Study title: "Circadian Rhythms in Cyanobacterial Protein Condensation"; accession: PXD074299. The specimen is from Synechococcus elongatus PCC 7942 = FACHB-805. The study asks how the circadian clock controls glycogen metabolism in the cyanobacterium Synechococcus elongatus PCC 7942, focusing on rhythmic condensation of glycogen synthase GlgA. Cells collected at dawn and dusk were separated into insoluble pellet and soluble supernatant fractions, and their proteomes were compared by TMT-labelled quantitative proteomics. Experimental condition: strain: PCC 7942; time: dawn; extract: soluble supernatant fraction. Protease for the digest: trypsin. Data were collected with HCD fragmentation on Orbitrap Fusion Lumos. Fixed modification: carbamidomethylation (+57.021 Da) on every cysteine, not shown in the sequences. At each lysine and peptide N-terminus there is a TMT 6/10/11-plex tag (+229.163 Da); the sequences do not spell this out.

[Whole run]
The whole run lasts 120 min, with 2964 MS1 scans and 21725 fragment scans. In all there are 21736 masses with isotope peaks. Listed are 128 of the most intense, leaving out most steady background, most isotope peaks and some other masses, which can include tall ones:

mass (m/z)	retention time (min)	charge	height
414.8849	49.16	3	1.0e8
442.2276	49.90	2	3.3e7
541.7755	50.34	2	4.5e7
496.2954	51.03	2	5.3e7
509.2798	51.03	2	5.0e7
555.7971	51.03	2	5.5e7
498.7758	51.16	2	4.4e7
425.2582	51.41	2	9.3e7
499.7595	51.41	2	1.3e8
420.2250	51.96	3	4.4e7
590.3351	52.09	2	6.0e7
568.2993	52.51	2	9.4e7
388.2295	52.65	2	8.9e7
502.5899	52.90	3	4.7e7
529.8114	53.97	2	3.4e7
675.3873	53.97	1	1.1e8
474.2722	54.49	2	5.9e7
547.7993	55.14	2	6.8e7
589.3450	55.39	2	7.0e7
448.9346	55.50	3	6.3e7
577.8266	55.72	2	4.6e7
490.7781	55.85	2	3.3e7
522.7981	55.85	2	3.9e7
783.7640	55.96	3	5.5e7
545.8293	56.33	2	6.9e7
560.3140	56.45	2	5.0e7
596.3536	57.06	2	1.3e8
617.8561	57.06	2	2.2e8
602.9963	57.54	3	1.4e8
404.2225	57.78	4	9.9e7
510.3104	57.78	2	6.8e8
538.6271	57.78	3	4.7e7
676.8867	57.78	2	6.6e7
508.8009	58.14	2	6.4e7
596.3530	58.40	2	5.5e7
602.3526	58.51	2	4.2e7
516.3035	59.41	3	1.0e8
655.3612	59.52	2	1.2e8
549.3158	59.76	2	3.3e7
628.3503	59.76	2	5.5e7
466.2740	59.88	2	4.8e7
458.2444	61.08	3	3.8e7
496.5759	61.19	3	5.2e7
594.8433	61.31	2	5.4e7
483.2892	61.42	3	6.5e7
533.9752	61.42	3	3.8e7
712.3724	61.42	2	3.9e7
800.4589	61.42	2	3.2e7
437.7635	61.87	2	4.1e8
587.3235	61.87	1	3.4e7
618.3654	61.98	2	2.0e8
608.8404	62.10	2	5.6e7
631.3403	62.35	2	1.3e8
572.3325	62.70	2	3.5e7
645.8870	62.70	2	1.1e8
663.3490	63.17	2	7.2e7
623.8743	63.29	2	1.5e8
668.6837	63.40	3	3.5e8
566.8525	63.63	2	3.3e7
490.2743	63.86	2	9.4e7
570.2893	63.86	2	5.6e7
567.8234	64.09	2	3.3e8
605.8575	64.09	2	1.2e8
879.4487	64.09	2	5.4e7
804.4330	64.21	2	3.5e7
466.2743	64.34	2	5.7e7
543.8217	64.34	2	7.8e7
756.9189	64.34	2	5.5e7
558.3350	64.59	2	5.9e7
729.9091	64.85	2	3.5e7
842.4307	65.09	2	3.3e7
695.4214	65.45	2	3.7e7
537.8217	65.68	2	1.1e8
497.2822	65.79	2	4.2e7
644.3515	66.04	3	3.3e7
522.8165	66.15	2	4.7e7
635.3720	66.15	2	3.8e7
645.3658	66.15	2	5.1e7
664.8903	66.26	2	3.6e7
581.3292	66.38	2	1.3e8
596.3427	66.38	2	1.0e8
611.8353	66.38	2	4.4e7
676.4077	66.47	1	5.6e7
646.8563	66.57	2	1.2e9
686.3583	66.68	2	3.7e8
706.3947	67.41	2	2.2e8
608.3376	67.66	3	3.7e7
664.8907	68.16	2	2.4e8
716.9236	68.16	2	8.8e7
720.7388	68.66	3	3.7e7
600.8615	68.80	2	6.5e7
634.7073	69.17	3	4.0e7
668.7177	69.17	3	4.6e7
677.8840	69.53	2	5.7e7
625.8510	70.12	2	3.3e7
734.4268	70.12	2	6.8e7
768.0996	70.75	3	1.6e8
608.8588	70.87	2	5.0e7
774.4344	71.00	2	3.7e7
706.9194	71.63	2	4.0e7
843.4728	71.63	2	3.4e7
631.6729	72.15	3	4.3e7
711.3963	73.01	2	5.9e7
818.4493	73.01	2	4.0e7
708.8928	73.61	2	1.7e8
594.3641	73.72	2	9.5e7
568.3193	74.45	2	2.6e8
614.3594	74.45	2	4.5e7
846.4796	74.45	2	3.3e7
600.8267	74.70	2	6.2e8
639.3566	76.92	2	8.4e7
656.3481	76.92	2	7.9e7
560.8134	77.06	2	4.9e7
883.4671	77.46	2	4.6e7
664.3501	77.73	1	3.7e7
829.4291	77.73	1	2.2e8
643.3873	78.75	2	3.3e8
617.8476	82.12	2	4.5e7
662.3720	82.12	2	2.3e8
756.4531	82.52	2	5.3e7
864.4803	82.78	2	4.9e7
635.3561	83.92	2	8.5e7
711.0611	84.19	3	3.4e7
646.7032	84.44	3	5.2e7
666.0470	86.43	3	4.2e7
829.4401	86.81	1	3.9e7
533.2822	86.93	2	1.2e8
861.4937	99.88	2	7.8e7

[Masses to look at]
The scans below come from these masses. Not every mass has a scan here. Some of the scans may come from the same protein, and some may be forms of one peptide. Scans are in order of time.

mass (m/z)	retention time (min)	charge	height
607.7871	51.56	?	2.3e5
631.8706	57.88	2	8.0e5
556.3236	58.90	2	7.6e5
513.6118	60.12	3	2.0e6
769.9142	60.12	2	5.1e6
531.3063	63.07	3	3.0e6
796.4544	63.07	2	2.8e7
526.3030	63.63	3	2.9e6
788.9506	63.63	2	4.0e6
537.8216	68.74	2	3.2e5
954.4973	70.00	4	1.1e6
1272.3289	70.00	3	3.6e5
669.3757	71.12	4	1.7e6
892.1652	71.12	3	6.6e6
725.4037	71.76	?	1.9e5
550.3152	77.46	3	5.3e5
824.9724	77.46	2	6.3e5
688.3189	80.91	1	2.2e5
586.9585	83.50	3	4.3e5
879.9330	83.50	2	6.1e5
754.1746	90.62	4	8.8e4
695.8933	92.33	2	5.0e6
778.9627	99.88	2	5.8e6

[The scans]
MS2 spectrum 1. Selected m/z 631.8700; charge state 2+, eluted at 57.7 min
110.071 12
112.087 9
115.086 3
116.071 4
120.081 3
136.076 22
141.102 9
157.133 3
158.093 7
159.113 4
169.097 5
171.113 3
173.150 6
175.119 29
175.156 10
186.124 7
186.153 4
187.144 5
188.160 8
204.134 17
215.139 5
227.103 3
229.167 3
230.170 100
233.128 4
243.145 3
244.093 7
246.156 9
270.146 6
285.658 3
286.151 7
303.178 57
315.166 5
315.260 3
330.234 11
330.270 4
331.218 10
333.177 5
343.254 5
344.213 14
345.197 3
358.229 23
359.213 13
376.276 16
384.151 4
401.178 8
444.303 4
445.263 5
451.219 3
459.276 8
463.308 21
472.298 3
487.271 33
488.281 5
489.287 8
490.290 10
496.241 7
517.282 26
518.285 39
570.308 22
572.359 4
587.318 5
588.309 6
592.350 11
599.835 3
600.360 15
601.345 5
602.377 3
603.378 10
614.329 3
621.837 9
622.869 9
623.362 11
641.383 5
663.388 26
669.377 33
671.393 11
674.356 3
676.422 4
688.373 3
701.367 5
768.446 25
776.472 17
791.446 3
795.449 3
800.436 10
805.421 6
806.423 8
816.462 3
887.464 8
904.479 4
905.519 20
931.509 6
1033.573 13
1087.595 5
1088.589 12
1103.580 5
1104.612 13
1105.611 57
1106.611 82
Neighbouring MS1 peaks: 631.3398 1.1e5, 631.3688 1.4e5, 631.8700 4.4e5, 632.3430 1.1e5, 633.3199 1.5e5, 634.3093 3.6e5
Identified fragments:
m/z 376.276: y1 +K
m/z 463.308: y2 +S
m/z 592.350: y3 +E
m/z 663.388: y4 +A
m/z 776.472: y5 +I
m/z 905.519: y6 +E
m/z 358.229: b1 +Q
m/z 487.271: b2 +E
m/z 600.360: b3 +I
m/z 671.393: b4 +A
m/z 800.436: b5 +E
m/z 887.464: b6 +S
m/z 330.234: a1
m/z 459.276: a2
m/z 572.359: a3
m/z 622.869: parent-H2O^2
m/z 623.362: parent-NH3^2
m/z 230.170: whole tag
m/z 488.281: b2+i
Suggested sequence: QEIAESK (0.99)

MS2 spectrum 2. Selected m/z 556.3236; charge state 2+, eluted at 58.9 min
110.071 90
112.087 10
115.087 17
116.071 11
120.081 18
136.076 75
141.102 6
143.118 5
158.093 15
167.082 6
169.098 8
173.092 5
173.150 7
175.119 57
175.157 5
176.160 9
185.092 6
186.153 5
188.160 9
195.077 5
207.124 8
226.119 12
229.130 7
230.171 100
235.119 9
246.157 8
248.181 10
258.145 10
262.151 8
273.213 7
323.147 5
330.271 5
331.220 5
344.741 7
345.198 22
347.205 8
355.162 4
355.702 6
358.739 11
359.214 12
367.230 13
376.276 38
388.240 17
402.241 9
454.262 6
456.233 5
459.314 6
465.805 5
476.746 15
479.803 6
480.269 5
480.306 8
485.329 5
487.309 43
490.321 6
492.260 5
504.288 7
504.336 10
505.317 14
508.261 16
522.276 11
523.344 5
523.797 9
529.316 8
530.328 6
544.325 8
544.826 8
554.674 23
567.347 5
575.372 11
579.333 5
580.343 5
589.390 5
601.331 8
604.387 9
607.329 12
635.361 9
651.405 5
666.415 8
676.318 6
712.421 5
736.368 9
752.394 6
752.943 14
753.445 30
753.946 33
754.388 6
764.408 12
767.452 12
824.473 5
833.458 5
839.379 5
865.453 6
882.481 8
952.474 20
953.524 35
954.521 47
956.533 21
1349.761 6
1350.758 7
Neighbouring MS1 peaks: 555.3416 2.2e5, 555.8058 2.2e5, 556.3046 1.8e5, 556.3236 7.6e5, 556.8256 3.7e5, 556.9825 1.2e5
Identified fragments: no assignments
Suggested sequence: none found
A peptide near this m/z would explain some peaks: EYIETAR (2+, m/z 555.80): y1 175.119, y2 246.157, y3 347.205, b2 522.276, b3 635.361, y6 752.394, b4 764.408, b5 865.453

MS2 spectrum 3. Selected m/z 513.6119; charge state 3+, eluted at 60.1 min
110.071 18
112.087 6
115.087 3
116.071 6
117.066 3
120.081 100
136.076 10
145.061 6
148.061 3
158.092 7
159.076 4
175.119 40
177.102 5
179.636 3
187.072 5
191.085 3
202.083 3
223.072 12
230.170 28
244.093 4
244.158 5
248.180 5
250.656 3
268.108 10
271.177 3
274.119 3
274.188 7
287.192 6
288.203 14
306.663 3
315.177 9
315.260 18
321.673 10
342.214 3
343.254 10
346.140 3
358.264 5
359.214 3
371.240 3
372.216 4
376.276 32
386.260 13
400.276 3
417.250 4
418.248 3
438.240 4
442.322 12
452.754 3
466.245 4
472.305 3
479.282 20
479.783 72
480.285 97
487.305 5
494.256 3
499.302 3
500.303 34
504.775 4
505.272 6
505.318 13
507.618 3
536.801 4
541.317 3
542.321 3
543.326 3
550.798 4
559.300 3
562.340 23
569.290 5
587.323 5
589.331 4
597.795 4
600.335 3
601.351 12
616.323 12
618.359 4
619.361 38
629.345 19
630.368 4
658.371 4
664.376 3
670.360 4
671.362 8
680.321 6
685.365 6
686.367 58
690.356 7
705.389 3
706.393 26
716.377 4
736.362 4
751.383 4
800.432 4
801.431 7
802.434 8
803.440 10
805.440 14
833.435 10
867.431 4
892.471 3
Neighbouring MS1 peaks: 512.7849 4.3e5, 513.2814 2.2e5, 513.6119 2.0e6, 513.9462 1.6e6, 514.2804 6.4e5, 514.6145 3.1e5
Identified fragments:
m/z 376.276: y1 +K
m/z 505.318: y2 +E
m/z 562.340: y3 +G
m/z 619.361: y4 +G
m/z 706.393: y5 +S
m/z 287.192: b1 +G
m/z 386.260: b2 +V
m/z 500.303: b3 +N
m/z 629.345: b4 +E
m/z 686.367: b5 +G
m/z 833.435: b6 +F
m/z 487.305: y2-H2O
m/z 244.158: y2-H2O^2
m/z 601.351: y4-H2O
m/z 892.471: y7-H2O
m/z 358.264: a2
m/z 472.305: a3
m/z 658.371: a5
m/z 805.440: a6
m/z 202.083: internal SGG
m/z 244.093: internal GGE
m/z 120.081: imm(F)
m/z 230.170: whole tag
Suggested sequence: GVNEGFSGGEK (0.99)

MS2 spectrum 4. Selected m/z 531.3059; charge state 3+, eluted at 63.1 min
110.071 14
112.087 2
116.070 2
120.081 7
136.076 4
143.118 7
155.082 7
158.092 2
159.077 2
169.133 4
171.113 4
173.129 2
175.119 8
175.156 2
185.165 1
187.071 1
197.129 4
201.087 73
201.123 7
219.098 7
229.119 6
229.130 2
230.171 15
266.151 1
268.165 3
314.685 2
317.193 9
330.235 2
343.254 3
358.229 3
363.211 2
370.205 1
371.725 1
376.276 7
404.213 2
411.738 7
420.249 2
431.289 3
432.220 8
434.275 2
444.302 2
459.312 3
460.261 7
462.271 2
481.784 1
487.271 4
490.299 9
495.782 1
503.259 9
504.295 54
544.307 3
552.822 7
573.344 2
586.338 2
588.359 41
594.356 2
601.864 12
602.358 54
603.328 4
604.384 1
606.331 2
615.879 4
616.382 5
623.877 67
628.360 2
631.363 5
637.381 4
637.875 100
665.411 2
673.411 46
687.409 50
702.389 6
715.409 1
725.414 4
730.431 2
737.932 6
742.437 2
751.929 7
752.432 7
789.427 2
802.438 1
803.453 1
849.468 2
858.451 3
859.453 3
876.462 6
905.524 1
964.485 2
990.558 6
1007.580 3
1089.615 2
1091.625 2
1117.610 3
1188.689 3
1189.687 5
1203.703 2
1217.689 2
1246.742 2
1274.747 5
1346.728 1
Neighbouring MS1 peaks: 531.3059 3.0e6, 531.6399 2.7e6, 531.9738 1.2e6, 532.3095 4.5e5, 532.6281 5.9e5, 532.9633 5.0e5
Identified fragments:
m/z 219.098: y2 +EA
m/z 358.229: b1 +Q
m/z 487.271: b2 +E
m/z 586.338: b3 +V
m/z 742.437: b4 +R
m/z 371.725: b4^2
m/z 420.249: b5^2 +P
m/z 1007.580: b7 +PA
m/z 504.295: b7^2
m/z 552.822: b8^2 +P
m/z 1203.703: b9 +V
m/z 602.358: b9^2
m/z 1274.747: b10 +A
m/z 637.875: b10^2
m/z 687.409: b11^2 +V
m/z 751.929: b12^2 +E
m/z 201.087: y2-H2O
m/z 725.414: b4-NH3
m/z 363.211: b4-NH3^2
m/z 411.738: b5-NH3^2
m/z 460.261: b6-NH3^2
m/z 990.558: b7-NH3
m/z 495.782: b7-NH3^2
m/z 544.307: b8-NH3^2
m/z 330.235: a1
m/z 1246.742: a10
m/z 143.118: internal VA-CO
m/z 169.133: internal PV-CO
m/z 171.113: internal VA
m/z 197.129: internal PV
m/z 201.123: internal EV-CO
m/z 229.119: internal EV
m/z 266.151: internal PPA
m/z 268.165: internal APV
m/z 462.271: internal PPAPV
m/z 112.087: imm(R-NH3)
m/z 230.171: whole tag
m/z 752.432: b12^2+i
Suggested sequence: QEVRPPAPVAVEA (0.99)

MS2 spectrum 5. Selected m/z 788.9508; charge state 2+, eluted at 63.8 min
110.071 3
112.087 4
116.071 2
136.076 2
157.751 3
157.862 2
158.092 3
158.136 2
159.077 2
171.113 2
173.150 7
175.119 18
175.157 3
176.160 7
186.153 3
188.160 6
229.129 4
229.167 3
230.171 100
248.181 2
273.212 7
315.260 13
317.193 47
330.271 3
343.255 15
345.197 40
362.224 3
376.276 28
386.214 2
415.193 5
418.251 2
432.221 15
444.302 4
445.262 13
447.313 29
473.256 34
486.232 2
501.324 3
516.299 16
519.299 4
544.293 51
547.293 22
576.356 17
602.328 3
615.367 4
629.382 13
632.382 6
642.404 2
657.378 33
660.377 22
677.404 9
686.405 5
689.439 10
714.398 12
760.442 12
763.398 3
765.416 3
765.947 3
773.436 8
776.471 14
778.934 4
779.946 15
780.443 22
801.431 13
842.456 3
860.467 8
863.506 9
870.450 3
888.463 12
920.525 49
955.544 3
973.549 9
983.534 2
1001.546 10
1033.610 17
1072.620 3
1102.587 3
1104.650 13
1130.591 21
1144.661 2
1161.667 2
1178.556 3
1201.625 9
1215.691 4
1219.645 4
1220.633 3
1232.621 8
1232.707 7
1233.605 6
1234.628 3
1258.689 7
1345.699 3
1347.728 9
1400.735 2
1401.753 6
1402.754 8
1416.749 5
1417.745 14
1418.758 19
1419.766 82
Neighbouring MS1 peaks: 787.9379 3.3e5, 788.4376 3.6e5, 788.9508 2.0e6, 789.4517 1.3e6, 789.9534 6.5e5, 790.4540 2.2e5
Identified fragments:
m/z 376.276: y1 +K
m/z 447.313: y2 +A
m/z 576.356: y3 +E
m/z 689.439: y4 +L
m/z 776.471: y5 +S
m/z 863.506: y6 +S
m/z 920.525: y7 +G
m/z 1033.610: y8 +I
m/z 1104.650: y9 +A
m/z 1232.707: y10 +Q
m/z 345.197: b1 +D
m/z 473.256: b2 +Q
m/z 544.293: b3 +A
m/z 657.378: b4 +I
m/z 714.398: b5 +G
m/z 801.431: b6 +S
m/z 888.463: b7 +S
m/z 1001.546: b8 +L
m/z 1130.591: b9 +E
m/z 1201.625: b10 +A
m/z 870.450: b7-H2O
m/z 983.534: b8-H2O
m/z 445.262: a2
m/z 516.299: a3
m/z 629.382: a4
m/z 686.405: a5
m/z 773.436: a6
m/z 860.467: a7
m/z 973.549: a8
m/z 1102.587: a9
m/z 779.946: parent-H2O^2
m/z 780.443: parent-NH3^2
m/z 171.113: internal IG
m/z 230.171: whole tag
Suggested sequence: DQAIGSSLEAK (0.99)

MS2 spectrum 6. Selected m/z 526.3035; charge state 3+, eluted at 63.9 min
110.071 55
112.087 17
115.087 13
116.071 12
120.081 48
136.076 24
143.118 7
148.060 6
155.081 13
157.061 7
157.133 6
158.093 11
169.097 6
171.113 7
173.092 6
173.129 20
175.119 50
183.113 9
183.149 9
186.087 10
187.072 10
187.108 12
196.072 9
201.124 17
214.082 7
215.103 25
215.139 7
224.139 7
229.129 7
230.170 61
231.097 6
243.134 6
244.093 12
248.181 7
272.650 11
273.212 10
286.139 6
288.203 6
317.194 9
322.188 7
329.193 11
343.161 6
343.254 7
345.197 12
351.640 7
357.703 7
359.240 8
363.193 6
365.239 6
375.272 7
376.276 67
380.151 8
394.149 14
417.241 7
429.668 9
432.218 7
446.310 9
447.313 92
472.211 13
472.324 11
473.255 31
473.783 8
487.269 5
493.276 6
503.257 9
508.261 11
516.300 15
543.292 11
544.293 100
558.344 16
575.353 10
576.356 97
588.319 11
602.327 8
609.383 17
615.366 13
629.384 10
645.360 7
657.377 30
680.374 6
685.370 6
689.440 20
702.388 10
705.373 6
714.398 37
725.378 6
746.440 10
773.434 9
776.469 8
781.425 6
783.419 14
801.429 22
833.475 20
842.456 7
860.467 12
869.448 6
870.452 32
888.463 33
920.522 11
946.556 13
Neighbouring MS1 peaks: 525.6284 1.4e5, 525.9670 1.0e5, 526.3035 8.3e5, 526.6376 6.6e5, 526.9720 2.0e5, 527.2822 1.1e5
The same neutral mass as scan 5, in a different charge state and at about the same time. The peaks in common include scan 5's b6, b7, y1, y2, y3, y4, y5 and y7.
Identified fragments:
m/z 376.276: y1 +K
m/z 447.313: y2 +A
m/z 576.356: y3 +E
m/z 689.440: y4 +L
m/z 776.469: y5 +S
m/z 920.522: y7 +GS
m/z 345.197: b1 +D
m/z 473.255: b2 +Q
m/z 544.293: b3 +A
m/z 657.377: b4 +I
m/z 714.398: b5 +G
m/z 801.429: b6 +S
m/z 888.463: b7 +S
m/z 558.344: y3-H2O
m/z 783.419: b6-H2O
m/z 870.452: b7-H2O
m/z 516.300: a3
m/z 629.384: a4
m/z 773.434: a6
m/z 860.467: a7
m/z 143.118: internal IG-CO
m/z 171.113: internal IG
m/z 173.129: internal SL-CO
m/z 183.113: internal SL-H2O
m/z 201.124: internal SL
m/z 215.139: internal LE-CO
m/z 243.134: internal LE
m/z 230.170: whole tag
Suggested sequence: DQAIGSSLEAK (0.99)

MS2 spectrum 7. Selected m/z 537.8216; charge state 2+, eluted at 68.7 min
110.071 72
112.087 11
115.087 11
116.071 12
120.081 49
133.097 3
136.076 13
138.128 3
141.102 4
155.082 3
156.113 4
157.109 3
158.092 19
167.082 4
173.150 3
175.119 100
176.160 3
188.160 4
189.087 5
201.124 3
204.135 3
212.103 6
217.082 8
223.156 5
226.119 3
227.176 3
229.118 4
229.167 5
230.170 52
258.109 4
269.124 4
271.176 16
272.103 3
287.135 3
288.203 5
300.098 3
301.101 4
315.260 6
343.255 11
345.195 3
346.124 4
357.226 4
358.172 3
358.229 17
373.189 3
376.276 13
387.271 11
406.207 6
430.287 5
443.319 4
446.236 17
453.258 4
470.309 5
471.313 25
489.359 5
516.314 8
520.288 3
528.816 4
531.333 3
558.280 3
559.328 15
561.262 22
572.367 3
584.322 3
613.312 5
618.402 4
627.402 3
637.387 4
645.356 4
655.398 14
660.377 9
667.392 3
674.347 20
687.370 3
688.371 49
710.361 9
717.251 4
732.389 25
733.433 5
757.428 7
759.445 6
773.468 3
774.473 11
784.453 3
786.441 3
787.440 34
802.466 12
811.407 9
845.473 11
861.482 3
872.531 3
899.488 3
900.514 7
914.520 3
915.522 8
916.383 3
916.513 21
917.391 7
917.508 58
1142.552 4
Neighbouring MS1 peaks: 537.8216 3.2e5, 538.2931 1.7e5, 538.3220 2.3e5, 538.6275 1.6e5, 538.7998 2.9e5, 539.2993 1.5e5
Identified fragments:
m/z 175.119: y1 +R
m/z 288.203: y2 +L
m/z 387.271: y3 +V
m/z 516.314: y4 +E
m/z 645.356: y5 +E
m/z 732.389: y6 +S
m/z 343.255: b1 +L
m/z 430.287: b2 +S
m/z 559.328: b3 +E
m/z 688.371: b4 +E
m/z 787.440: b5 +V
m/z 157.109: y1-H2O
m/z 158.092: y1-NH3
m/z 271.176: y2-NH3
m/z 315.260: a1
m/z 531.333: a3
m/z 660.377: a4
m/z 759.445: a5
m/z 528.816: parent-H2O^2
m/z 346.124: internal SEE
m/z 112.087: imm(R-NH3)
m/z 230.170: whole tag
Suggested sequence: LSEEVLR (0.99)
Probable second peptide in the scan: QIPSFHIDAAER (3+, m/z 538.29): y4 446.236, b2 471.313, y5 561.262, b4 655.398, y6 674.347, b5 802.466, y7 811.407, y10 1142.552

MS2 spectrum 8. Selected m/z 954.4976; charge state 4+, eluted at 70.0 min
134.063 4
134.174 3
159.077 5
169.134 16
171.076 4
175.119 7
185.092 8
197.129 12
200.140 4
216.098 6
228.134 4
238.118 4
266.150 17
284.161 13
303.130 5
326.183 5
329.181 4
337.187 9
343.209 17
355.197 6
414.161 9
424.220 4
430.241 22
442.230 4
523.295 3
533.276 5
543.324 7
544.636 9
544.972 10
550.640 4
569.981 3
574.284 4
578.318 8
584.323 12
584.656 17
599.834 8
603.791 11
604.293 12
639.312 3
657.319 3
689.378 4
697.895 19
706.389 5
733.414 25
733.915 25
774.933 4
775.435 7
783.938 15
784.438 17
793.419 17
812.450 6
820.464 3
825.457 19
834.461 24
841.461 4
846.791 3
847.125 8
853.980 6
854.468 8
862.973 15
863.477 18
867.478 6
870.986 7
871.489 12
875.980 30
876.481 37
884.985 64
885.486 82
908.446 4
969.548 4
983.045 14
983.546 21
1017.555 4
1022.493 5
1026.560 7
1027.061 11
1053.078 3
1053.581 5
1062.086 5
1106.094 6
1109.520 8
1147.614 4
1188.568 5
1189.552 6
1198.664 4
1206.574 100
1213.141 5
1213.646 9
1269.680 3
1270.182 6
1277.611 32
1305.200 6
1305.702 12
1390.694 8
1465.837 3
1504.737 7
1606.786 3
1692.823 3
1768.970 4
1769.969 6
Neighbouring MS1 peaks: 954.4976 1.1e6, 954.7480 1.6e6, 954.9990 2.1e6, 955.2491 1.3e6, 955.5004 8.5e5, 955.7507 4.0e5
Identified fragments:
m/z 175.119: y1 +R
m/z 343.209: y3 +PA
m/z 430.241: y4 +S
m/z 543.324: y5 +L
m/z 706.389: y6 +Y
m/z 793.419: y7 +S
m/z 908.446: y8 +D
m/z 1022.493: y9 +N
m/z 1109.520: y10 +S
m/z 1206.574: y11 +P
m/z 603.791: y11^2
m/z 1277.611: y12 +A
m/z 639.312: y12^2
m/z 1390.694: y13 +L
m/z 1504.737: y14 +N
m/z 1692.823: y16 +ST
m/z 533.276: b3 +TSD
m/z 689.378: b4 +R
m/z 1198.664: b9
m/z 599.834: b9^2
m/z 697.895: b11^2 +PV
m/z 733.414: b12^2 +A
m/z 783.938: b13^2 +T
m/z 834.461: b14^2 +T
m/z 1768.970: b15 +T
m/z 884.985: b15^2
m/z 983.045: b17^2 +PV
m/z 1026.560: b18^2 +S
m/z 1062.086: b19^2 +A
m/z 1213.141: b22^2 +STN
m/z 1269.680: b23^2 +L
m/z 1305.200: b24^2 +A
m/z 326.183: y3-NH3
m/z 1188.568: y11-H2O
m/z 1189.552: y11-NH3
m/z 774.933: b13-H2O^2
m/z 825.457: b14-H2O^2
m/z 875.980: b15-H2O^2
m/z 1017.555: b18-H2O^2
m/z 1053.078: b19-H2O^2
m/z 1147.614: b21-NH3^2
m/z 159.077: internal SA
m/z 169.134: internal PV-CO
m/z 185.092: internal PS
m/z 197.129: internal PV
m/z 200.140: internal NL-CO
m/z 216.098: internal TN
m/z 228.134: internal NL
m/z 266.150: internal PVS-H2O
m/z 284.161: internal PVS
m/z 303.130: internal STN
m/z 329.181: internal TNL
m/z 355.197: internal PVSA
m/z 414.161: internal PSND
m/z 442.230: internal PVSAS
m/z 604.293: y11^2+i
m/z 733.915: b12^2+i
m/z 775.435: b13-H2O^2+i
m/z 784.438: b13^2+i
m/z 876.481: b15-H2O^2+i
m/z 885.486: b15^2+i
m/z 983.546: b17^2+i
m/z 1027.061: b18^2+i
m/z 1053.581: b19-H2O^2+i
m/z 1213.646: b22^2+i
m/z 1270.182: b23^2+i
m/z 1305.702: b24^2+i
m/z 1769.969: b15+i
Suggested sequence: TSDRPPITTPVATTTPVSASTNLAPSNDSYLSPAR (0.99)

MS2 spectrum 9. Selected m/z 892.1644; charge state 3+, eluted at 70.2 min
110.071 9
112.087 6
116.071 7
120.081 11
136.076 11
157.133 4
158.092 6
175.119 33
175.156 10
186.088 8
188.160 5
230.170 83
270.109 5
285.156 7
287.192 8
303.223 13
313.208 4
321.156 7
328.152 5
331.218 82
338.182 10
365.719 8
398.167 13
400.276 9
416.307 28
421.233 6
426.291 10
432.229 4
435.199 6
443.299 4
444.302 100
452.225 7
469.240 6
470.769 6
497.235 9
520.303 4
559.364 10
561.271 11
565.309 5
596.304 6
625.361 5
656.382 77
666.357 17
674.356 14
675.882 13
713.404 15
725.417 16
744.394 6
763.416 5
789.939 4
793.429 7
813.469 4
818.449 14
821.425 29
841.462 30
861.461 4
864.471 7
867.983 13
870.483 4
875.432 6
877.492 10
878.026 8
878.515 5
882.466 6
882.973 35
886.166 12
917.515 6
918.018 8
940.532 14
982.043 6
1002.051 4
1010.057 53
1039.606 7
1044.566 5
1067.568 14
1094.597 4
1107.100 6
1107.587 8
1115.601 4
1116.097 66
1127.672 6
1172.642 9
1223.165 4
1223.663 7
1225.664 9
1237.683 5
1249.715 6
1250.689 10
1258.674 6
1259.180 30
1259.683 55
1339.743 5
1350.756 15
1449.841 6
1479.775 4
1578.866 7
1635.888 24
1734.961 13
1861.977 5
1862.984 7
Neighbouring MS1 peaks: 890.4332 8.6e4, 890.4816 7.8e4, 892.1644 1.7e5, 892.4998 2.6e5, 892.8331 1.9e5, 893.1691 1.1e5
Identified fragments:
m/z 175.119: y1 +R
m/z 338.182: y2 +Y
m/z 452.225: y3 +N
m/z 565.309: y4 +I
m/z 666.357: y5 +T
m/z 1249.715: y8 +KPE
m/z 625.361: y8^2
m/z 1350.756: y9 +T
m/z 675.882: y9^2
m/z 725.417: y10^2 +V
m/z 1578.866: y11 +E
m/z 789.939: y11^2
m/z 1635.888: y12 +G
m/z 818.449: y12^2
m/z 1734.961: y13 +V
m/z 867.983: y13^2
m/z 917.515: y14^2 +V
m/z 1010.057: y16^2 +GQ
m/z 1067.568: y17^2 +N(deam)
m/z 1116.097: y18^2 +P
m/z 744.394: y18^3
m/z 1172.642: y19^2 +L
m/z 331.218: b1 +T
m/z 444.302: b2 +L
m/z 656.382: b4 +PN(deam)
m/z 713.404: b5 +G
m/z 841.462: b6 +Q
m/z 940.532: b7 +V
m/z 1039.606: b8 +V
m/z 1225.664: b10 +GE
m/z 1250.689: b19^2
m/z 158.092: y1-NH3
m/z 321.156: y2-NH3
m/z 435.199: y3-NH3
m/z 875.432: y7-NH3
m/z 1107.100: y18-H2O^2
m/z 1107.587: y18-NH3^2
m/z 426.291: b2-H2O
m/z 303.223: a1
m/z 416.307: a2
m/z 813.469: a6
m/z 886.166: parent-H2O^3
m/z 186.088: internal GQ
m/z 270.109: internal PN(deam)G
m/z 285.156: internal GQV
m/z 328.152: internal PET
m/z 398.167: internal PN(deam)GQ
m/z 497.235: internal PN(deam)GQV
m/z 596.304: internal PN(deam)GQVV
m/z 112.087: imm(R-NH3)
m/z 136.076: imm(Y)
m/z 230.170: whole tag
m/z 918.018: y14^2+i
Suggested sequence: TLPN(deam)GQVVGEVTKPETINYR (0.99)

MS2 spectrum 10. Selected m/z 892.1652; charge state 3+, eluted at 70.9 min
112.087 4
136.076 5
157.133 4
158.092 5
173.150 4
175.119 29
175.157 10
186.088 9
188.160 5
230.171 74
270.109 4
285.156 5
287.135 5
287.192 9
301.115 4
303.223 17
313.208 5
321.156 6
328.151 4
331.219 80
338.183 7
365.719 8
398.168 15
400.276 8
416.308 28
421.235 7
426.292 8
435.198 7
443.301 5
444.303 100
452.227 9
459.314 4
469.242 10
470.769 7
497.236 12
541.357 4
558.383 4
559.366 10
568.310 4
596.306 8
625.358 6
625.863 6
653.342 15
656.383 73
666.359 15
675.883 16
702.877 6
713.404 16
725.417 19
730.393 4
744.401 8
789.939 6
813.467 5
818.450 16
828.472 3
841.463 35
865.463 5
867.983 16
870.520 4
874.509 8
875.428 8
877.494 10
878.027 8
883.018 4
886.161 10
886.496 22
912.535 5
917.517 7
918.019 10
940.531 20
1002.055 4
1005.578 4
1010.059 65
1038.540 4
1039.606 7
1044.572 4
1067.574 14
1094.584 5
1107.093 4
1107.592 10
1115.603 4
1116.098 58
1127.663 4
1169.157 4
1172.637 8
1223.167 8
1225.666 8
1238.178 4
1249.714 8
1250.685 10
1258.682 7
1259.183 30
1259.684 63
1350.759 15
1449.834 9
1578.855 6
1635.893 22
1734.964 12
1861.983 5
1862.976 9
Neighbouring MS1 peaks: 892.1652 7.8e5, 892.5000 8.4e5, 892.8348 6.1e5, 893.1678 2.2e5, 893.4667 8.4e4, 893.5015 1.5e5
The same precursor as scan 9. The peaks in common include scan 9's y13, y13^2, y14^2, y16^2, y17^2, y18^2, y18^3 and y19^2.
Identified fragments:
m/z 175.119: y1 +R
m/z 338.183: y2 +Y
m/z 452.227: y3 +N
m/z 666.359: y5 +TI
m/z 1249.714: y8 +KPE
m/z 625.358: y8^2
m/z 1350.759: y9 +T
m/z 675.883: y9^2
m/z 1449.834: y10 +V
m/z 725.417: y10^2
m/z 789.939: y11^2 +E
m/z 1635.893: y12 +G
m/z 818.450: y12^2
m/z 1734.964: y13 +V
m/z 867.983: y13^2
m/z 917.517: y14^2 +V
m/z 1010.059: y16^2 +GQ
m/z 1067.574: y17^2 +N(deam)
m/z 1116.098: y18^2 +P
m/z 744.401: y18^3
m/z 1172.637: y19^2 +L
m/z 331.219: b1 +T
m/z 444.303: b2 +L
m/z 541.357: b3 +P
m/z 656.383: b4 +N(deam)
m/z 713.404: b5 +G
m/z 841.463: b6 +Q
m/z 940.531: b7 +V
m/z 1039.606: b8 +V
m/z 1225.666: b10 +GE
m/z 1169.157: b18^2
m/z 1250.685: b19^2 +Y
m/z 158.092: y1-NH3
m/z 321.156: y2-NH3
m/z 435.198: y3-NH3
m/z 875.428: y7-NH3
m/z 1107.093: y18-H2O^2
m/z 1107.592: y18-NH3^2
m/z 426.292: b2-H2O
m/z 883.018: b13-H2O^2
m/z 303.223: a1
m/z 416.308: a2
m/z 813.467: a6
m/z 912.535: a7
m/z 886.161: parent-H2O^3
m/z 886.496: parent-NH3^3
m/z 186.088: internal GQ
m/z 270.109: internal PN(deam)G
m/z 285.156: internal GQV
m/z 301.115: internal N(deam)GQ
m/z 328.151: internal PET
m/z 398.168: internal PN(deam)GQ
m/z 459.314: internal TK
m/z 497.236: internal PN(deam)GQV
m/z 558.383: internal VTK
m/z 596.306: internal PN(deam)GQVV
m/z 112.087: imm(R-NH3)
m/z 136.076: imm(Y)
m/z 230.171: whole tag
m/z 625.863: y8^2+i
m/z 918.019: y14^2+i
Suggested sequence: TLPN(deam)GQVVGEVTKPETINYR (0.99)

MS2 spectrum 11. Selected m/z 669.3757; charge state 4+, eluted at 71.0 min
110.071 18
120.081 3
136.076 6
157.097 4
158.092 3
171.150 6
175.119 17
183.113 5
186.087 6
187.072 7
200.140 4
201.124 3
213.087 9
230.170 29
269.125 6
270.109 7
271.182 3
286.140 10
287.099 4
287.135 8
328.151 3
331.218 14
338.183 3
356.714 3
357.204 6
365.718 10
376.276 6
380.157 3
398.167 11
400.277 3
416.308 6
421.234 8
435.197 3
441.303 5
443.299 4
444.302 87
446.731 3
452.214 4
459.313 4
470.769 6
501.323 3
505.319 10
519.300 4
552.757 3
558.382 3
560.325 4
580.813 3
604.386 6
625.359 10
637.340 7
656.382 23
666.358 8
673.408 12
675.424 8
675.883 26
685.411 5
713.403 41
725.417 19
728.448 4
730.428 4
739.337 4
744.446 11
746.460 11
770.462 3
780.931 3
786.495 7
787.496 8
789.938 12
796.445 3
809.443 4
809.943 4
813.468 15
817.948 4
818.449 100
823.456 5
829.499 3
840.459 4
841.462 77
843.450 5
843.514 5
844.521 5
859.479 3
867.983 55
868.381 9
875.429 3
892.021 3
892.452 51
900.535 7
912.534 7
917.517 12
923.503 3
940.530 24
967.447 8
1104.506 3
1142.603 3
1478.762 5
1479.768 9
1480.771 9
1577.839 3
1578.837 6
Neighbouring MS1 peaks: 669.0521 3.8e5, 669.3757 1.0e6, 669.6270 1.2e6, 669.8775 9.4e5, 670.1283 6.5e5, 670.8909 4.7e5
The same neutral mass as scan 10, at another charge and at about the same time. The peaks in common include that scan's y5, y8^2, y9^2, y10^2, y11^2, y12^2, y13^2 and y14^2.
Identified fragments:
m/z 175.119: y1 +R
m/z 338.183: y2 +Y
m/z 666.358: y5 +TIN
m/z 892.452: y7 +PE
m/z 446.731: y7^2
m/z 625.359: y8^2 +K
m/z 675.883: y9^2 +T
m/z 725.417: y10^2 +V
m/z 789.938: y11^2 +E
m/z 818.449: y12^2 +G
m/z 867.983: y13^2 +V
m/z 917.517: y14^2 +V
m/z 331.218: b1 +T
m/z 444.302: b2 +L
m/z 656.382: b4 +PN(deam)
m/z 713.403: b5 +G
m/z 841.462: b6 +Q
m/z 940.530: b7 +V
m/z 892.021: b13^2
m/z 158.092: y1-NH3
m/z 435.197: y3-NH3
m/z 875.429: y7-NH3
m/z 780.931: y11-H2O^2
m/z 809.443: y12-H2O^2
m/z 809.943: y12-NH3^2
m/z 823.456: b6-H2O
m/z 923.503: b7-NH3
m/z 416.308: a2
m/z 685.411: a5
m/z 813.468: a6
m/z 912.534: a7
m/z 157.097: internal VG
m/z 183.113: internal VT-H2O
m/z 186.087: internal GQ
m/z 187.072: internal GE
m/z 201.124: internal VT
m/z 213.087: internal PN(deam)
m/z 270.109: internal PN(deam)G
m/z 286.140: internal VGE
m/z 328.151: internal PET
m/z 398.167: internal PN(deam)GQ
m/z 441.303: internal TK-H2O
m/z 459.313: internal TK
m/z 558.382: internal VTK
m/z 136.076: imm(Y)
m/z 230.170: whole tag
Suggested sequence: TLPN(deam)GQVVGEVTKPETINYR (0.98)

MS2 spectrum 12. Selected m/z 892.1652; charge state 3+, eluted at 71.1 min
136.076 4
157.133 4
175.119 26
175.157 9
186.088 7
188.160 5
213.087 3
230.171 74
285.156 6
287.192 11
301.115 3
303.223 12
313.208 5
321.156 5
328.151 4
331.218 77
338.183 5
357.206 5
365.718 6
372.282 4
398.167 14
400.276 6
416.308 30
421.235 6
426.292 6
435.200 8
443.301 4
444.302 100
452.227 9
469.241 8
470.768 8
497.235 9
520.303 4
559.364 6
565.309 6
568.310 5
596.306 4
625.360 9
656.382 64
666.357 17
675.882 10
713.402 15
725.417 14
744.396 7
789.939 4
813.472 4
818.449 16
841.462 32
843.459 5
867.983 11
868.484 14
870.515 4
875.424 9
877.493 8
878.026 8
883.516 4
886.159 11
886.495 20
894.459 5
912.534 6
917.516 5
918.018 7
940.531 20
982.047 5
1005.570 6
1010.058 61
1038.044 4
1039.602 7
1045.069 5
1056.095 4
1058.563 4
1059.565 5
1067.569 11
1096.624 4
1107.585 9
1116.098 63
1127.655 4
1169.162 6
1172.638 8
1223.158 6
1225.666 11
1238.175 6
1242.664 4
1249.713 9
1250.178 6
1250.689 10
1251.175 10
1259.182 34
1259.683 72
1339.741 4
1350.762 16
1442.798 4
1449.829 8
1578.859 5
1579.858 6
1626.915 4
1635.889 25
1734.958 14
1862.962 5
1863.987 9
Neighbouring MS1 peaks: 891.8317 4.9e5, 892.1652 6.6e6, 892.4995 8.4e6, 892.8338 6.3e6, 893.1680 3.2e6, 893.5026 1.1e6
The same precursor as scan 10 and at about the same time. Shared peaks include scan 10's y13, y13^2, y14^2, y16^2, y17^2, y18^2, y18^3 and y19^2.
Identified fragments:
m/z 175.119: y1 +R
m/z 338.183: y2 +Y
m/z 452.227: y3 +N
m/z 565.309: y4 +I
m/z 666.357: y5 +T
m/z 1249.713: y8 +KPE
m/z 625.360: y8^2
m/z 1350.762: y9 +T
m/z 675.882: y9^2
m/z 1449.829: y10 +V
m/z 725.417: y10^2
m/z 1578.859: y11 +E
m/z 789.939: y11^2
m/z 1635.889: y12 +G
m/z 818.449: y12^2
m/z 1734.958: y13 +V
m/z 867.983: y13^2
m/z 917.516: y14^2 +V
m/z 1010.058: y16^2 +GQ
m/z 1067.569: y17^2 +N(deam)
m/z 1116.098: y18^2 +P
m/z 744.396: y18^3
m/z 1172.638: y19^2 +L
m/z 331.218: b1 +T
m/z 444.302: b2 +L
m/z 656.382: b4 +PN(deam)
m/z 713.402: b5 +G
m/z 841.462: b6 +Q
m/z 940.531: b7 +V
m/z 1039.602: b8 +V
m/z 1096.624: b9 +G
m/z 1225.666: b10 +E
m/z 1169.162: b18^2
m/z 1250.689: b19^2 +Y
m/z 321.156: y2-NH3
m/z 435.200: y3-NH3
m/z 875.424: y7-NH3
m/z 1058.563: y17-H2O^2
m/z 1107.585: y18-NH3^2
m/z 426.292: b2-H2O
m/z 883.516: b13-NH3^2
m/z 303.223: a1
m/z 416.308: a2
m/z 813.472: a6
m/z 912.534: a7
m/z 886.159: parent-H2O^3
m/z 886.495: parent-NH3^3
m/z 186.088: internal GQ
m/z 213.087: internal PN(deam)
m/z 285.156: internal GQV
m/z 301.115: internal N(deam)GQ
m/z 328.151: internal PET
m/z 398.167: internal PN(deam)GQ
m/z 497.235: internal PN(deam)GQV
m/z 596.306: internal PN(deam)GQVV
m/z 136.076: imm(Y)
m/z 230.171: whole tag
m/z 868.484: y13^2+i
m/z 918.018: y14^2+i
m/z 1251.175: b19^2+i
m/z 1579.858: y11+i
Suggested sequence: TLPN(deam)GQVVGEVTKPETINYR (0.99)

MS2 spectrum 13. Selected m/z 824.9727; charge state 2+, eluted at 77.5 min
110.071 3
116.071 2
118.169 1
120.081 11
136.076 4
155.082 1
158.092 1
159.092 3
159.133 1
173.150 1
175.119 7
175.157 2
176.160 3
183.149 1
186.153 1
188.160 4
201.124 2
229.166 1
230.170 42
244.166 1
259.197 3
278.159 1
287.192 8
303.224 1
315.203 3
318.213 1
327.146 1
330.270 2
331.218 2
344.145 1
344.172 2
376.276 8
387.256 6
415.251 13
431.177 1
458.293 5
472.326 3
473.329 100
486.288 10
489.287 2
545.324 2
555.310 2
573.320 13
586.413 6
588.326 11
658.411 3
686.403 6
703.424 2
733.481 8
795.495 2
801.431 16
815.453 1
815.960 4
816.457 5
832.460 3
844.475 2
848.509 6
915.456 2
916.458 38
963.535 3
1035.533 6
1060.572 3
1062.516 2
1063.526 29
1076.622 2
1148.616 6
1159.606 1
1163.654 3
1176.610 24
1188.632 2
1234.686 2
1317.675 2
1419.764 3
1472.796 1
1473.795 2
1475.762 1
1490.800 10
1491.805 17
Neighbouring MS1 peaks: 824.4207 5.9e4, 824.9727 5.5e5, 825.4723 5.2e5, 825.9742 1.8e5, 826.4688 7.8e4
Identified fragments:
m/z 376.276: y1 +K
m/z 473.329: y2 +P
m/z 586.413: y3 +I
m/z 733.481: y4 +F
m/z 848.509: y5 +D
m/z 963.535: y6 +D
m/z 1076.622: y7 +L
m/z 1163.654: y8 +S
m/z 1234.686: y9 +A
m/z 287.192: b1 +G
m/z 415.251: b2 +Q
m/z 486.288: b3 +A
m/z 573.320: b4 +S
m/z 686.403: b5 +L
m/z 801.431: b6 +D
m/z 916.458: b7 +D
m/z 1063.526: b8 +F
m/z 1176.610: b9 +I
m/z 555.310: b4-H2O
m/z 259.197: a1
m/z 387.256: a2
m/z 458.293: a3
m/z 545.324: a4
m/z 658.411: a5
m/z 1035.533: a8
m/z 1148.616: a9
m/z 815.960: parent-H2O^2
m/z 816.457: parent-NH3^2
m/z 201.124: internal SL
m/z 344.145: internal LDD
m/z 431.177: internal SLDD
m/z 120.081: imm(F)
m/z 230.170: whole tag
Suggested sequence: GQASLDDFIPK (0.99)
Probable second peptide in the scan: TGTTIEIDGAVWR (2+, m/z 824.45): y1 175.119, b3 489.287, y5 588.326, b5 703.424, b6 832.460, b8 1060.572, y10 1159.606, b10 1188.632, y12 1317.675, b12 1473.795

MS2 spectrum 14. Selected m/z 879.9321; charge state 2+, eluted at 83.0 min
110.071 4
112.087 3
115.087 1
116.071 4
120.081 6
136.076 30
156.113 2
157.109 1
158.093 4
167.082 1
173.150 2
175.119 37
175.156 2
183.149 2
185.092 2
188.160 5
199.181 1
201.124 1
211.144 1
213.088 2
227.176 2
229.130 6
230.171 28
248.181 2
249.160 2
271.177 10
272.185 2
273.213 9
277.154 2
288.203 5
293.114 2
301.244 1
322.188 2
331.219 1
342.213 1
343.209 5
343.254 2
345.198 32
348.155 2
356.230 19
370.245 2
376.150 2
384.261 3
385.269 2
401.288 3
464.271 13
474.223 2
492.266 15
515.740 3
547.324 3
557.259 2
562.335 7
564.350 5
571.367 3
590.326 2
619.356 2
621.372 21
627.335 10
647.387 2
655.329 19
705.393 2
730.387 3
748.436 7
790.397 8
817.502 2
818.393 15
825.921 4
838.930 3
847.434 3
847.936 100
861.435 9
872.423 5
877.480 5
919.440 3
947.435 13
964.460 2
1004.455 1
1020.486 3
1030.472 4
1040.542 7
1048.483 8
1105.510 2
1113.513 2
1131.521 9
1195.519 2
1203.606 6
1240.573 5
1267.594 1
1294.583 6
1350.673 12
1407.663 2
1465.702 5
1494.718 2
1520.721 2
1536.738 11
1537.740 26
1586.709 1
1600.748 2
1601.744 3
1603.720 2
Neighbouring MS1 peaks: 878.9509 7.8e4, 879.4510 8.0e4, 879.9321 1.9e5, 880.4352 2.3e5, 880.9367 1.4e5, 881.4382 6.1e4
Identified fragments:
m/z 175.119: y1 +R
m/z 288.203: y2 +L
m/z 401.288: y3 +I
m/z 564.350: y4 +Y
m/z 1267.594: y9
m/z 345.198: b1 +D
m/z 492.266: b2 +F
m/z 655.329: b3 +Y
m/z 818.393: b4 +Y
m/z 947.435: b5 +E
m/z 1048.483: b6 +T
m/z 1195.519: b7 +M(ox)
m/z 157.109: y1-H2O
m/z 158.093: y1-NH3
m/z 271.177: y2-NH3
m/z 384.261: y3-NH3
m/z 547.324: y4-NH3
m/z 647.387: y5-CH4SO
m/z 748.436: y6-CH4SO
m/z 877.480: y7-CH4SO
m/z 1040.542: y8-CH4SO
m/z 1203.606: y9-CH4SO
m/z 1350.673: y10-CH4SO
m/z 1030.472: b6-H2O
m/z 1131.521: b7-CH4SO
m/z 1294.583: b8-CH4SO
m/z 1407.663: b9-CH4SO
m/z 464.271: a2
m/z 627.335: a3
m/z 790.397: a4
m/z 919.440: a5
m/z 1020.486: a6
m/z 847.936: parent-CH4SO^2
m/z 112.087: imm(R-NH3)
m/z 120.081: imm(F)
m/z 136.076: imm(Y)
m/z 230.171: whole tag
m/z 272.185: y2-NH3+i
Suggested sequence: DFYYETM(ox)YILR (0.99)

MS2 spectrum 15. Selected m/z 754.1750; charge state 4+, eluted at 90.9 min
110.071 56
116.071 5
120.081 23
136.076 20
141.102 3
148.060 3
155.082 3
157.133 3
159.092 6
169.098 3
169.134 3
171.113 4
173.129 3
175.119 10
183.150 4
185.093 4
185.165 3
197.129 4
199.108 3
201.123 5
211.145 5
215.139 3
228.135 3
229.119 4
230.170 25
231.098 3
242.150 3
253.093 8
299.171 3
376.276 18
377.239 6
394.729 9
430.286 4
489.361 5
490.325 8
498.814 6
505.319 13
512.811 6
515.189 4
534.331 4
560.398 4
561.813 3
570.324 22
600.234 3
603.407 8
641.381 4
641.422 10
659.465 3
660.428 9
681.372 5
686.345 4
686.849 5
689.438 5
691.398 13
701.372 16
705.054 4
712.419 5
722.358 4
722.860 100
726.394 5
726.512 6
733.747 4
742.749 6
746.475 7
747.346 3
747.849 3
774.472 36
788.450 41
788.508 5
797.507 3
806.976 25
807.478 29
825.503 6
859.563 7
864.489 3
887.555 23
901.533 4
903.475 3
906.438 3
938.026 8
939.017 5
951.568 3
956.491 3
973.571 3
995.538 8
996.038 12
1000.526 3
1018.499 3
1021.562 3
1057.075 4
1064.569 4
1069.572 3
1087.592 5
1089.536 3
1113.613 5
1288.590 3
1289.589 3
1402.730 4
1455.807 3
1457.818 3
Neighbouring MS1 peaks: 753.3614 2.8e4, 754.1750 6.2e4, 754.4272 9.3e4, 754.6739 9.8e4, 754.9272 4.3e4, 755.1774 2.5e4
Identified fragments:
m/z 376.276: y1 +K
m/z 505.319: y2 +E
m/z 691.398: y3 +W
m/z 788.450: y4 +P
m/z 394.729: y4^2
m/z 901.533: y5 +L
m/z 1087.592: y7 +DA
m/z 806.976: y10^2 +PAK
m/z 864.489: y11^2 +D
m/z 938.026: y12^2 +F
m/z 995.538: y13^2 +D
m/z 377.239: b1 +F
m/z 490.325: b2 +L
m/z 603.407: b3 +L
m/z 660.428: b4 +G
m/z 774.472: b5 +N
m/z 887.555: b6 +L
m/z 512.811: b7^2 +H
m/z 570.324: b8^2 +D
m/z 701.372: b10^2 +FD
m/z 1021.562: b14^2
m/z 681.372: b14^3
m/z 1057.075: b15^2 +A
m/z 705.054: b15^3
m/z 1113.613: b16^2 +L
m/z 742.749: b16^3
m/z 561.813: b8-NH3^2
m/z 746.475: a5
m/z 859.563: a6
m/z 141.102: internal PA-CO
m/z 169.098: internal PA
m/z 171.113: internal LG
m/z 183.150: internal LP-CO
m/z 211.145: internal LP
m/z 228.135: internal NL
m/z 253.093: internal HD
m/z 515.189: internal HDFD
m/z 641.381: internal DPAK
m/z 712.419: internal PAKDA
m/z 825.503: internal PAKDAL
m/z 110.071: imm(H)
m/z 120.081: imm(F)
m/z 159.092: imm(W)
m/z 230.170: whole tag
m/z 807.478: y10^2+i
m/z 996.038: y13^2+i
Suggested sequence: FLLGNLHDFDPAKDALPWEK (0.99)

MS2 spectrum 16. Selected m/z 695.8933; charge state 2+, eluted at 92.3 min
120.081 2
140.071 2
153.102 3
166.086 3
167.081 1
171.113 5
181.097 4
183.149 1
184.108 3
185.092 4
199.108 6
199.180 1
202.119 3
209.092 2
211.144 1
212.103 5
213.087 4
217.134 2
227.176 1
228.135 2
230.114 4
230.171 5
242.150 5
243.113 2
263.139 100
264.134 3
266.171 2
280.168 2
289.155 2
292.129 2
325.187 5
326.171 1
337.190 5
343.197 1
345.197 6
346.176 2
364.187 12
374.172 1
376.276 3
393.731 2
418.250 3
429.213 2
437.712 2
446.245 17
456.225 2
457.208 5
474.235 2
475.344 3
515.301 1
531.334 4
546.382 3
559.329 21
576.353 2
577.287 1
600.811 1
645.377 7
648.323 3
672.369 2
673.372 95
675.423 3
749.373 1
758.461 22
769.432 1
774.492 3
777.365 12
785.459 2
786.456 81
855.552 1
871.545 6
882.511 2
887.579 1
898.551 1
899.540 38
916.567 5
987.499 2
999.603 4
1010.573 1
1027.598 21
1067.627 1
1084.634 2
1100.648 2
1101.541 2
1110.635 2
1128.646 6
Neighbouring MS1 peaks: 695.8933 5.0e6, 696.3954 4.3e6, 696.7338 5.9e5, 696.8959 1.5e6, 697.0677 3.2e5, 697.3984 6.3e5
Identified fragments:
m/z 166.086: y1 +F
m/z 263.139: y2 +P
m/z 364.187: y3 +T
m/z 345.197: b1 +D
m/z 446.245: b2 +T
m/z 559.329: b3 +L
m/z 673.372: b4 +N
m/z 786.456: b5 +L
m/z 899.540: b6 +L
m/z 1027.598: b7 +Q
m/z 1128.646: b8 +T
m/z 346.176: y3-H2O
m/z 474.235: y4-H2O
m/z 769.432: b5-NH3
m/z 882.511: b6-NH3
m/z 1010.573: b7-NH3
m/z 1110.635: b8-H2O
m/z 418.250: a2
m/z 531.334: a3
m/z 645.377: a4
m/z 758.461: a5
m/z 871.545: a6
m/z 999.603: a7
m/z 1100.648: a8
m/z 171.113: internal TP-CO
m/z 181.097: internal TP-H2O
m/z 199.108: internal TP
m/z 199.180: internal LL-CO
m/z 202.119: internal QT-CO
m/z 212.103: internal QT-H2O
m/z 227.176: internal LL
m/z 228.135: internal LN
m/z 230.114: internal QT
m/z 242.150: internal LQ
m/z 325.187: internal LQT-H2O
m/z 343.197: internal LQT
m/z 120.081: imm(F)
m/z 230.171: whole tag
Suggested sequence: DTLNLLQTPF (0.99)

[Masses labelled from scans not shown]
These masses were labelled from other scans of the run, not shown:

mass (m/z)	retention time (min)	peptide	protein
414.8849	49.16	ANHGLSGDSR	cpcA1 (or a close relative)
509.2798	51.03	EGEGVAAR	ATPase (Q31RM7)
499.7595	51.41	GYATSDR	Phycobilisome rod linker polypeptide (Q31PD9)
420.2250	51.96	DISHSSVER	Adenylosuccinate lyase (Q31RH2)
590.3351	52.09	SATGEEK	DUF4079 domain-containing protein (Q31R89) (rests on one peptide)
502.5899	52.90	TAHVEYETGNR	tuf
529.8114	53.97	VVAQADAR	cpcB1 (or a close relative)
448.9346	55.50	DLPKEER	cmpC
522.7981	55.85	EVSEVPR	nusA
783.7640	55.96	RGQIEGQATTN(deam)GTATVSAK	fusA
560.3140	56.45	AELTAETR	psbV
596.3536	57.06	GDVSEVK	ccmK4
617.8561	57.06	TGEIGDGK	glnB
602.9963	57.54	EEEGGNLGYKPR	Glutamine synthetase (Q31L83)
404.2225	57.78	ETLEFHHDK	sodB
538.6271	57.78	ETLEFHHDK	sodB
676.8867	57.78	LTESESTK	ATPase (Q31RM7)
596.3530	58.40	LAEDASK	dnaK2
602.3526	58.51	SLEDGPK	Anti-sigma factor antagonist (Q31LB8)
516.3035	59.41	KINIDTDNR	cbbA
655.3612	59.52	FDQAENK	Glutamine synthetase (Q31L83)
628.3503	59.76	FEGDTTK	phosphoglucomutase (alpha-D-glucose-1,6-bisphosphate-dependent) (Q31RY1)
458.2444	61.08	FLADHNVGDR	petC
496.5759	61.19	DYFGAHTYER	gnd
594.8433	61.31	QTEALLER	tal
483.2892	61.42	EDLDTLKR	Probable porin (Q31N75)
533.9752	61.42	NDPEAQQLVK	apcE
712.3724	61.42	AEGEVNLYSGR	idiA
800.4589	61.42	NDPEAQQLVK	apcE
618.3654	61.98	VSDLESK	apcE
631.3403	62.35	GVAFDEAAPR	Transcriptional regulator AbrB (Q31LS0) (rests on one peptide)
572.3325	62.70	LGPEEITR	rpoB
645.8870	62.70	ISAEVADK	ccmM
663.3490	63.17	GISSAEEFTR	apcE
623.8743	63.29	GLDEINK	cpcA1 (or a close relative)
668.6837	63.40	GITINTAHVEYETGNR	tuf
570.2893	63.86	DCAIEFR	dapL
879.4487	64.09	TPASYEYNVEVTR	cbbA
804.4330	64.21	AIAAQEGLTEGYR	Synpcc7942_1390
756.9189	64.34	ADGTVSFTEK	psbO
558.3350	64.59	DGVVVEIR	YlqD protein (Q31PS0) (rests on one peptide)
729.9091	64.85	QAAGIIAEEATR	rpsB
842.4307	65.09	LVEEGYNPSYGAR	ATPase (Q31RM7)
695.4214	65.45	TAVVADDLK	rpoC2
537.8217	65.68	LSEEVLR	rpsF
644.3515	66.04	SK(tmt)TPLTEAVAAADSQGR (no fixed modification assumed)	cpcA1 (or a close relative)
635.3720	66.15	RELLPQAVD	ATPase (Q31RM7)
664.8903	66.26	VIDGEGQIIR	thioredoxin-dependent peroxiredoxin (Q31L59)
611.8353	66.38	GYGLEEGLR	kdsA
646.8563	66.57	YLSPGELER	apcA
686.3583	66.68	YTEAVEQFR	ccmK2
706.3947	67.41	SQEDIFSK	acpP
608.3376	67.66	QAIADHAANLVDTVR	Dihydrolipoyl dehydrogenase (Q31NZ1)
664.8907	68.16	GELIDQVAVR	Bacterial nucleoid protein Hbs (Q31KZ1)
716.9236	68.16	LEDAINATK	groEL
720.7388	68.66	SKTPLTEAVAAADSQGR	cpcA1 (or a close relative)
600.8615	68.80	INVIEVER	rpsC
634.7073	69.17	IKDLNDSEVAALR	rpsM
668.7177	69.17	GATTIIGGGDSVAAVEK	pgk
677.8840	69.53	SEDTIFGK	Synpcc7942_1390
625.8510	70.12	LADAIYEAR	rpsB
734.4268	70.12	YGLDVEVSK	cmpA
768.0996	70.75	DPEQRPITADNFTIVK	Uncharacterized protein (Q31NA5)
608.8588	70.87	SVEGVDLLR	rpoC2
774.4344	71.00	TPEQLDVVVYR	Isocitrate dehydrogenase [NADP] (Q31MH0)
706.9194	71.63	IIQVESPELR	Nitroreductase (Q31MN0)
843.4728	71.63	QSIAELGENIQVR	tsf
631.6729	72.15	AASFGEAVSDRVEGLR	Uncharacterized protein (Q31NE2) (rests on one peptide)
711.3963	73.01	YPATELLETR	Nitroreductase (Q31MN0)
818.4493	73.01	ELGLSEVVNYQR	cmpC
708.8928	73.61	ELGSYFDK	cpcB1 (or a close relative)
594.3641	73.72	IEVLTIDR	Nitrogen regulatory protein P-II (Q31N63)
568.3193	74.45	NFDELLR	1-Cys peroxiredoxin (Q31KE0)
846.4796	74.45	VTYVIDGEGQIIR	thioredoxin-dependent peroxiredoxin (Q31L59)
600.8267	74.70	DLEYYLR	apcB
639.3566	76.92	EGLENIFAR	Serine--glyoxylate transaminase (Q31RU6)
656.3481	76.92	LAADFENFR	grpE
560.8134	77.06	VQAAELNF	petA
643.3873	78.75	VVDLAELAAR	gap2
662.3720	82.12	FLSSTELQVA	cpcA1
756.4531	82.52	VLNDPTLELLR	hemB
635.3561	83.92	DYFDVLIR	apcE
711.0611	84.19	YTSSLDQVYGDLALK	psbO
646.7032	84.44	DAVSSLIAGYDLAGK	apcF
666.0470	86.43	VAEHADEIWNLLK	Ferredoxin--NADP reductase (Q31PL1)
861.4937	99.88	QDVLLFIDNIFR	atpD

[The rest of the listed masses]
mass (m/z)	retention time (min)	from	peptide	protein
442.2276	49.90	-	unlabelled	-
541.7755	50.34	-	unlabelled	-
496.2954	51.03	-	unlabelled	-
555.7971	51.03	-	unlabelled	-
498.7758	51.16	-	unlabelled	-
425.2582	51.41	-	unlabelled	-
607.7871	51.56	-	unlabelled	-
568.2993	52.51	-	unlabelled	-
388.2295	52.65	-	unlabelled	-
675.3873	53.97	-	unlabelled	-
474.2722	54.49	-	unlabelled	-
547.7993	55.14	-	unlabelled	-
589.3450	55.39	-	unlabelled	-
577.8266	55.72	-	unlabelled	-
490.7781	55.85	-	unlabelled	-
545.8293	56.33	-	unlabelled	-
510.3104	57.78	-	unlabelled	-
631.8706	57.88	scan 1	QEIAESK	rpoC1
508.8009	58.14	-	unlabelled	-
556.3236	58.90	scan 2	unlabelled	-
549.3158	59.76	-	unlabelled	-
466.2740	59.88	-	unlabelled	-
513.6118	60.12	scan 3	GVNEGFSGGEK	Iron-regulated ABC transporter ATPase subunit SufC (Q31MF3)
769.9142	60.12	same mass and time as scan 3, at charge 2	GVNEGFSGGEK	Iron-regulated ABC transporter ATPase subunit SufC (Q31MF3)
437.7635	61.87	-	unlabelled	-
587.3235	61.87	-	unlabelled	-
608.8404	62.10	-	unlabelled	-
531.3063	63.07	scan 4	QEVRPPAPVAVEA	rpsF
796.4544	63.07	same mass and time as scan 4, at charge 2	QEVRPPAPVAVEA	rpsF
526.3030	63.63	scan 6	DQAIGSSLEAK	ileS
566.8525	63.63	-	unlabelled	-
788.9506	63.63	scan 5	DQAIGSSLEAK	ileS
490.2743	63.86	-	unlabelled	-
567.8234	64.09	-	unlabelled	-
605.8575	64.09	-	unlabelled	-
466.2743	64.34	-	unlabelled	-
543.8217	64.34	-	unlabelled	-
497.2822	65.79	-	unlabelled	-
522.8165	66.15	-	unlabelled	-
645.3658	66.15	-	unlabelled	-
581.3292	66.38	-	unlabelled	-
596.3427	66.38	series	probably an ethoxylated polymer, one of a series 44.026 Da apart in neutral mass	-
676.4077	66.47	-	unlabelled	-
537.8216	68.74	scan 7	LSEEVLR	rpsF
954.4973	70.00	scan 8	TSDRPPITTPVATTTPVSASTNLAPSNDSYLSPAR	Ribonuclease, Rne/Rng family (Q31PW1)
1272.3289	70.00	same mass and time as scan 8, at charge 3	TSDRPPITTPVATTTPVSASTNLAPSNDSYLSPAR	Ribonuclease, Rne/Rng family (Q31PW1)
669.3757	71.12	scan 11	TLPN(deam)GQVVGEVTKPETINYR	rpoC1
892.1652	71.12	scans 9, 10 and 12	TLPN(deam)GQVVGEVTKPETINYR	rpoC1
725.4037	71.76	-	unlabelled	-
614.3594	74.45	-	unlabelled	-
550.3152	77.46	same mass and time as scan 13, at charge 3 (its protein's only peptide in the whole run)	GQASLDDFIPK	rbcR (rests on one peptide)
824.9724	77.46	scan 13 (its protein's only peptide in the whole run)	GQASLDDFIPK	rbcR (rests on one peptide)
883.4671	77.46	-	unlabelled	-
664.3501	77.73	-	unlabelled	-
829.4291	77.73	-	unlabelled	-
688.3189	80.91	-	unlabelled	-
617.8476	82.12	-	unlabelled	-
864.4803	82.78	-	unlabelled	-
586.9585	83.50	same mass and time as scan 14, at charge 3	DFYYETM(ox)YILR	rpsF
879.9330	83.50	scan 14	DFYYETM(ox)YILR	rpsF
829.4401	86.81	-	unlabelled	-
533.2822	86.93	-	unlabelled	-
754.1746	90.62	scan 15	FLLGNLHDFDPAKDALPWEK	ileS
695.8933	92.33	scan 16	DTLNLLQTPF	ileS
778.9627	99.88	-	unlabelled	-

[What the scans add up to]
- Scans 1, 9, 10, 11 and 12: 2 peptides of DNA-directed RNA polymerase subunit gamma (rpoC1, P42079). These scans cover residues 28-47 and 210-216 of its 624 residues.
- Scans 4, 7 and 14: 3 peptides of Small ribosomal subunit protein bS6 (rpsF, Q31SC5). These scans cover residues 3-13, 83-89 and 95-107 of its 107 residues.
- Scans 5, 6, 15 and 16: 3 peptides of Isoleucine--tRNA ligase (ileS, Q5N1G1). These scans cover residues 9-18, 673-692 and 840-850 of its 954 residues.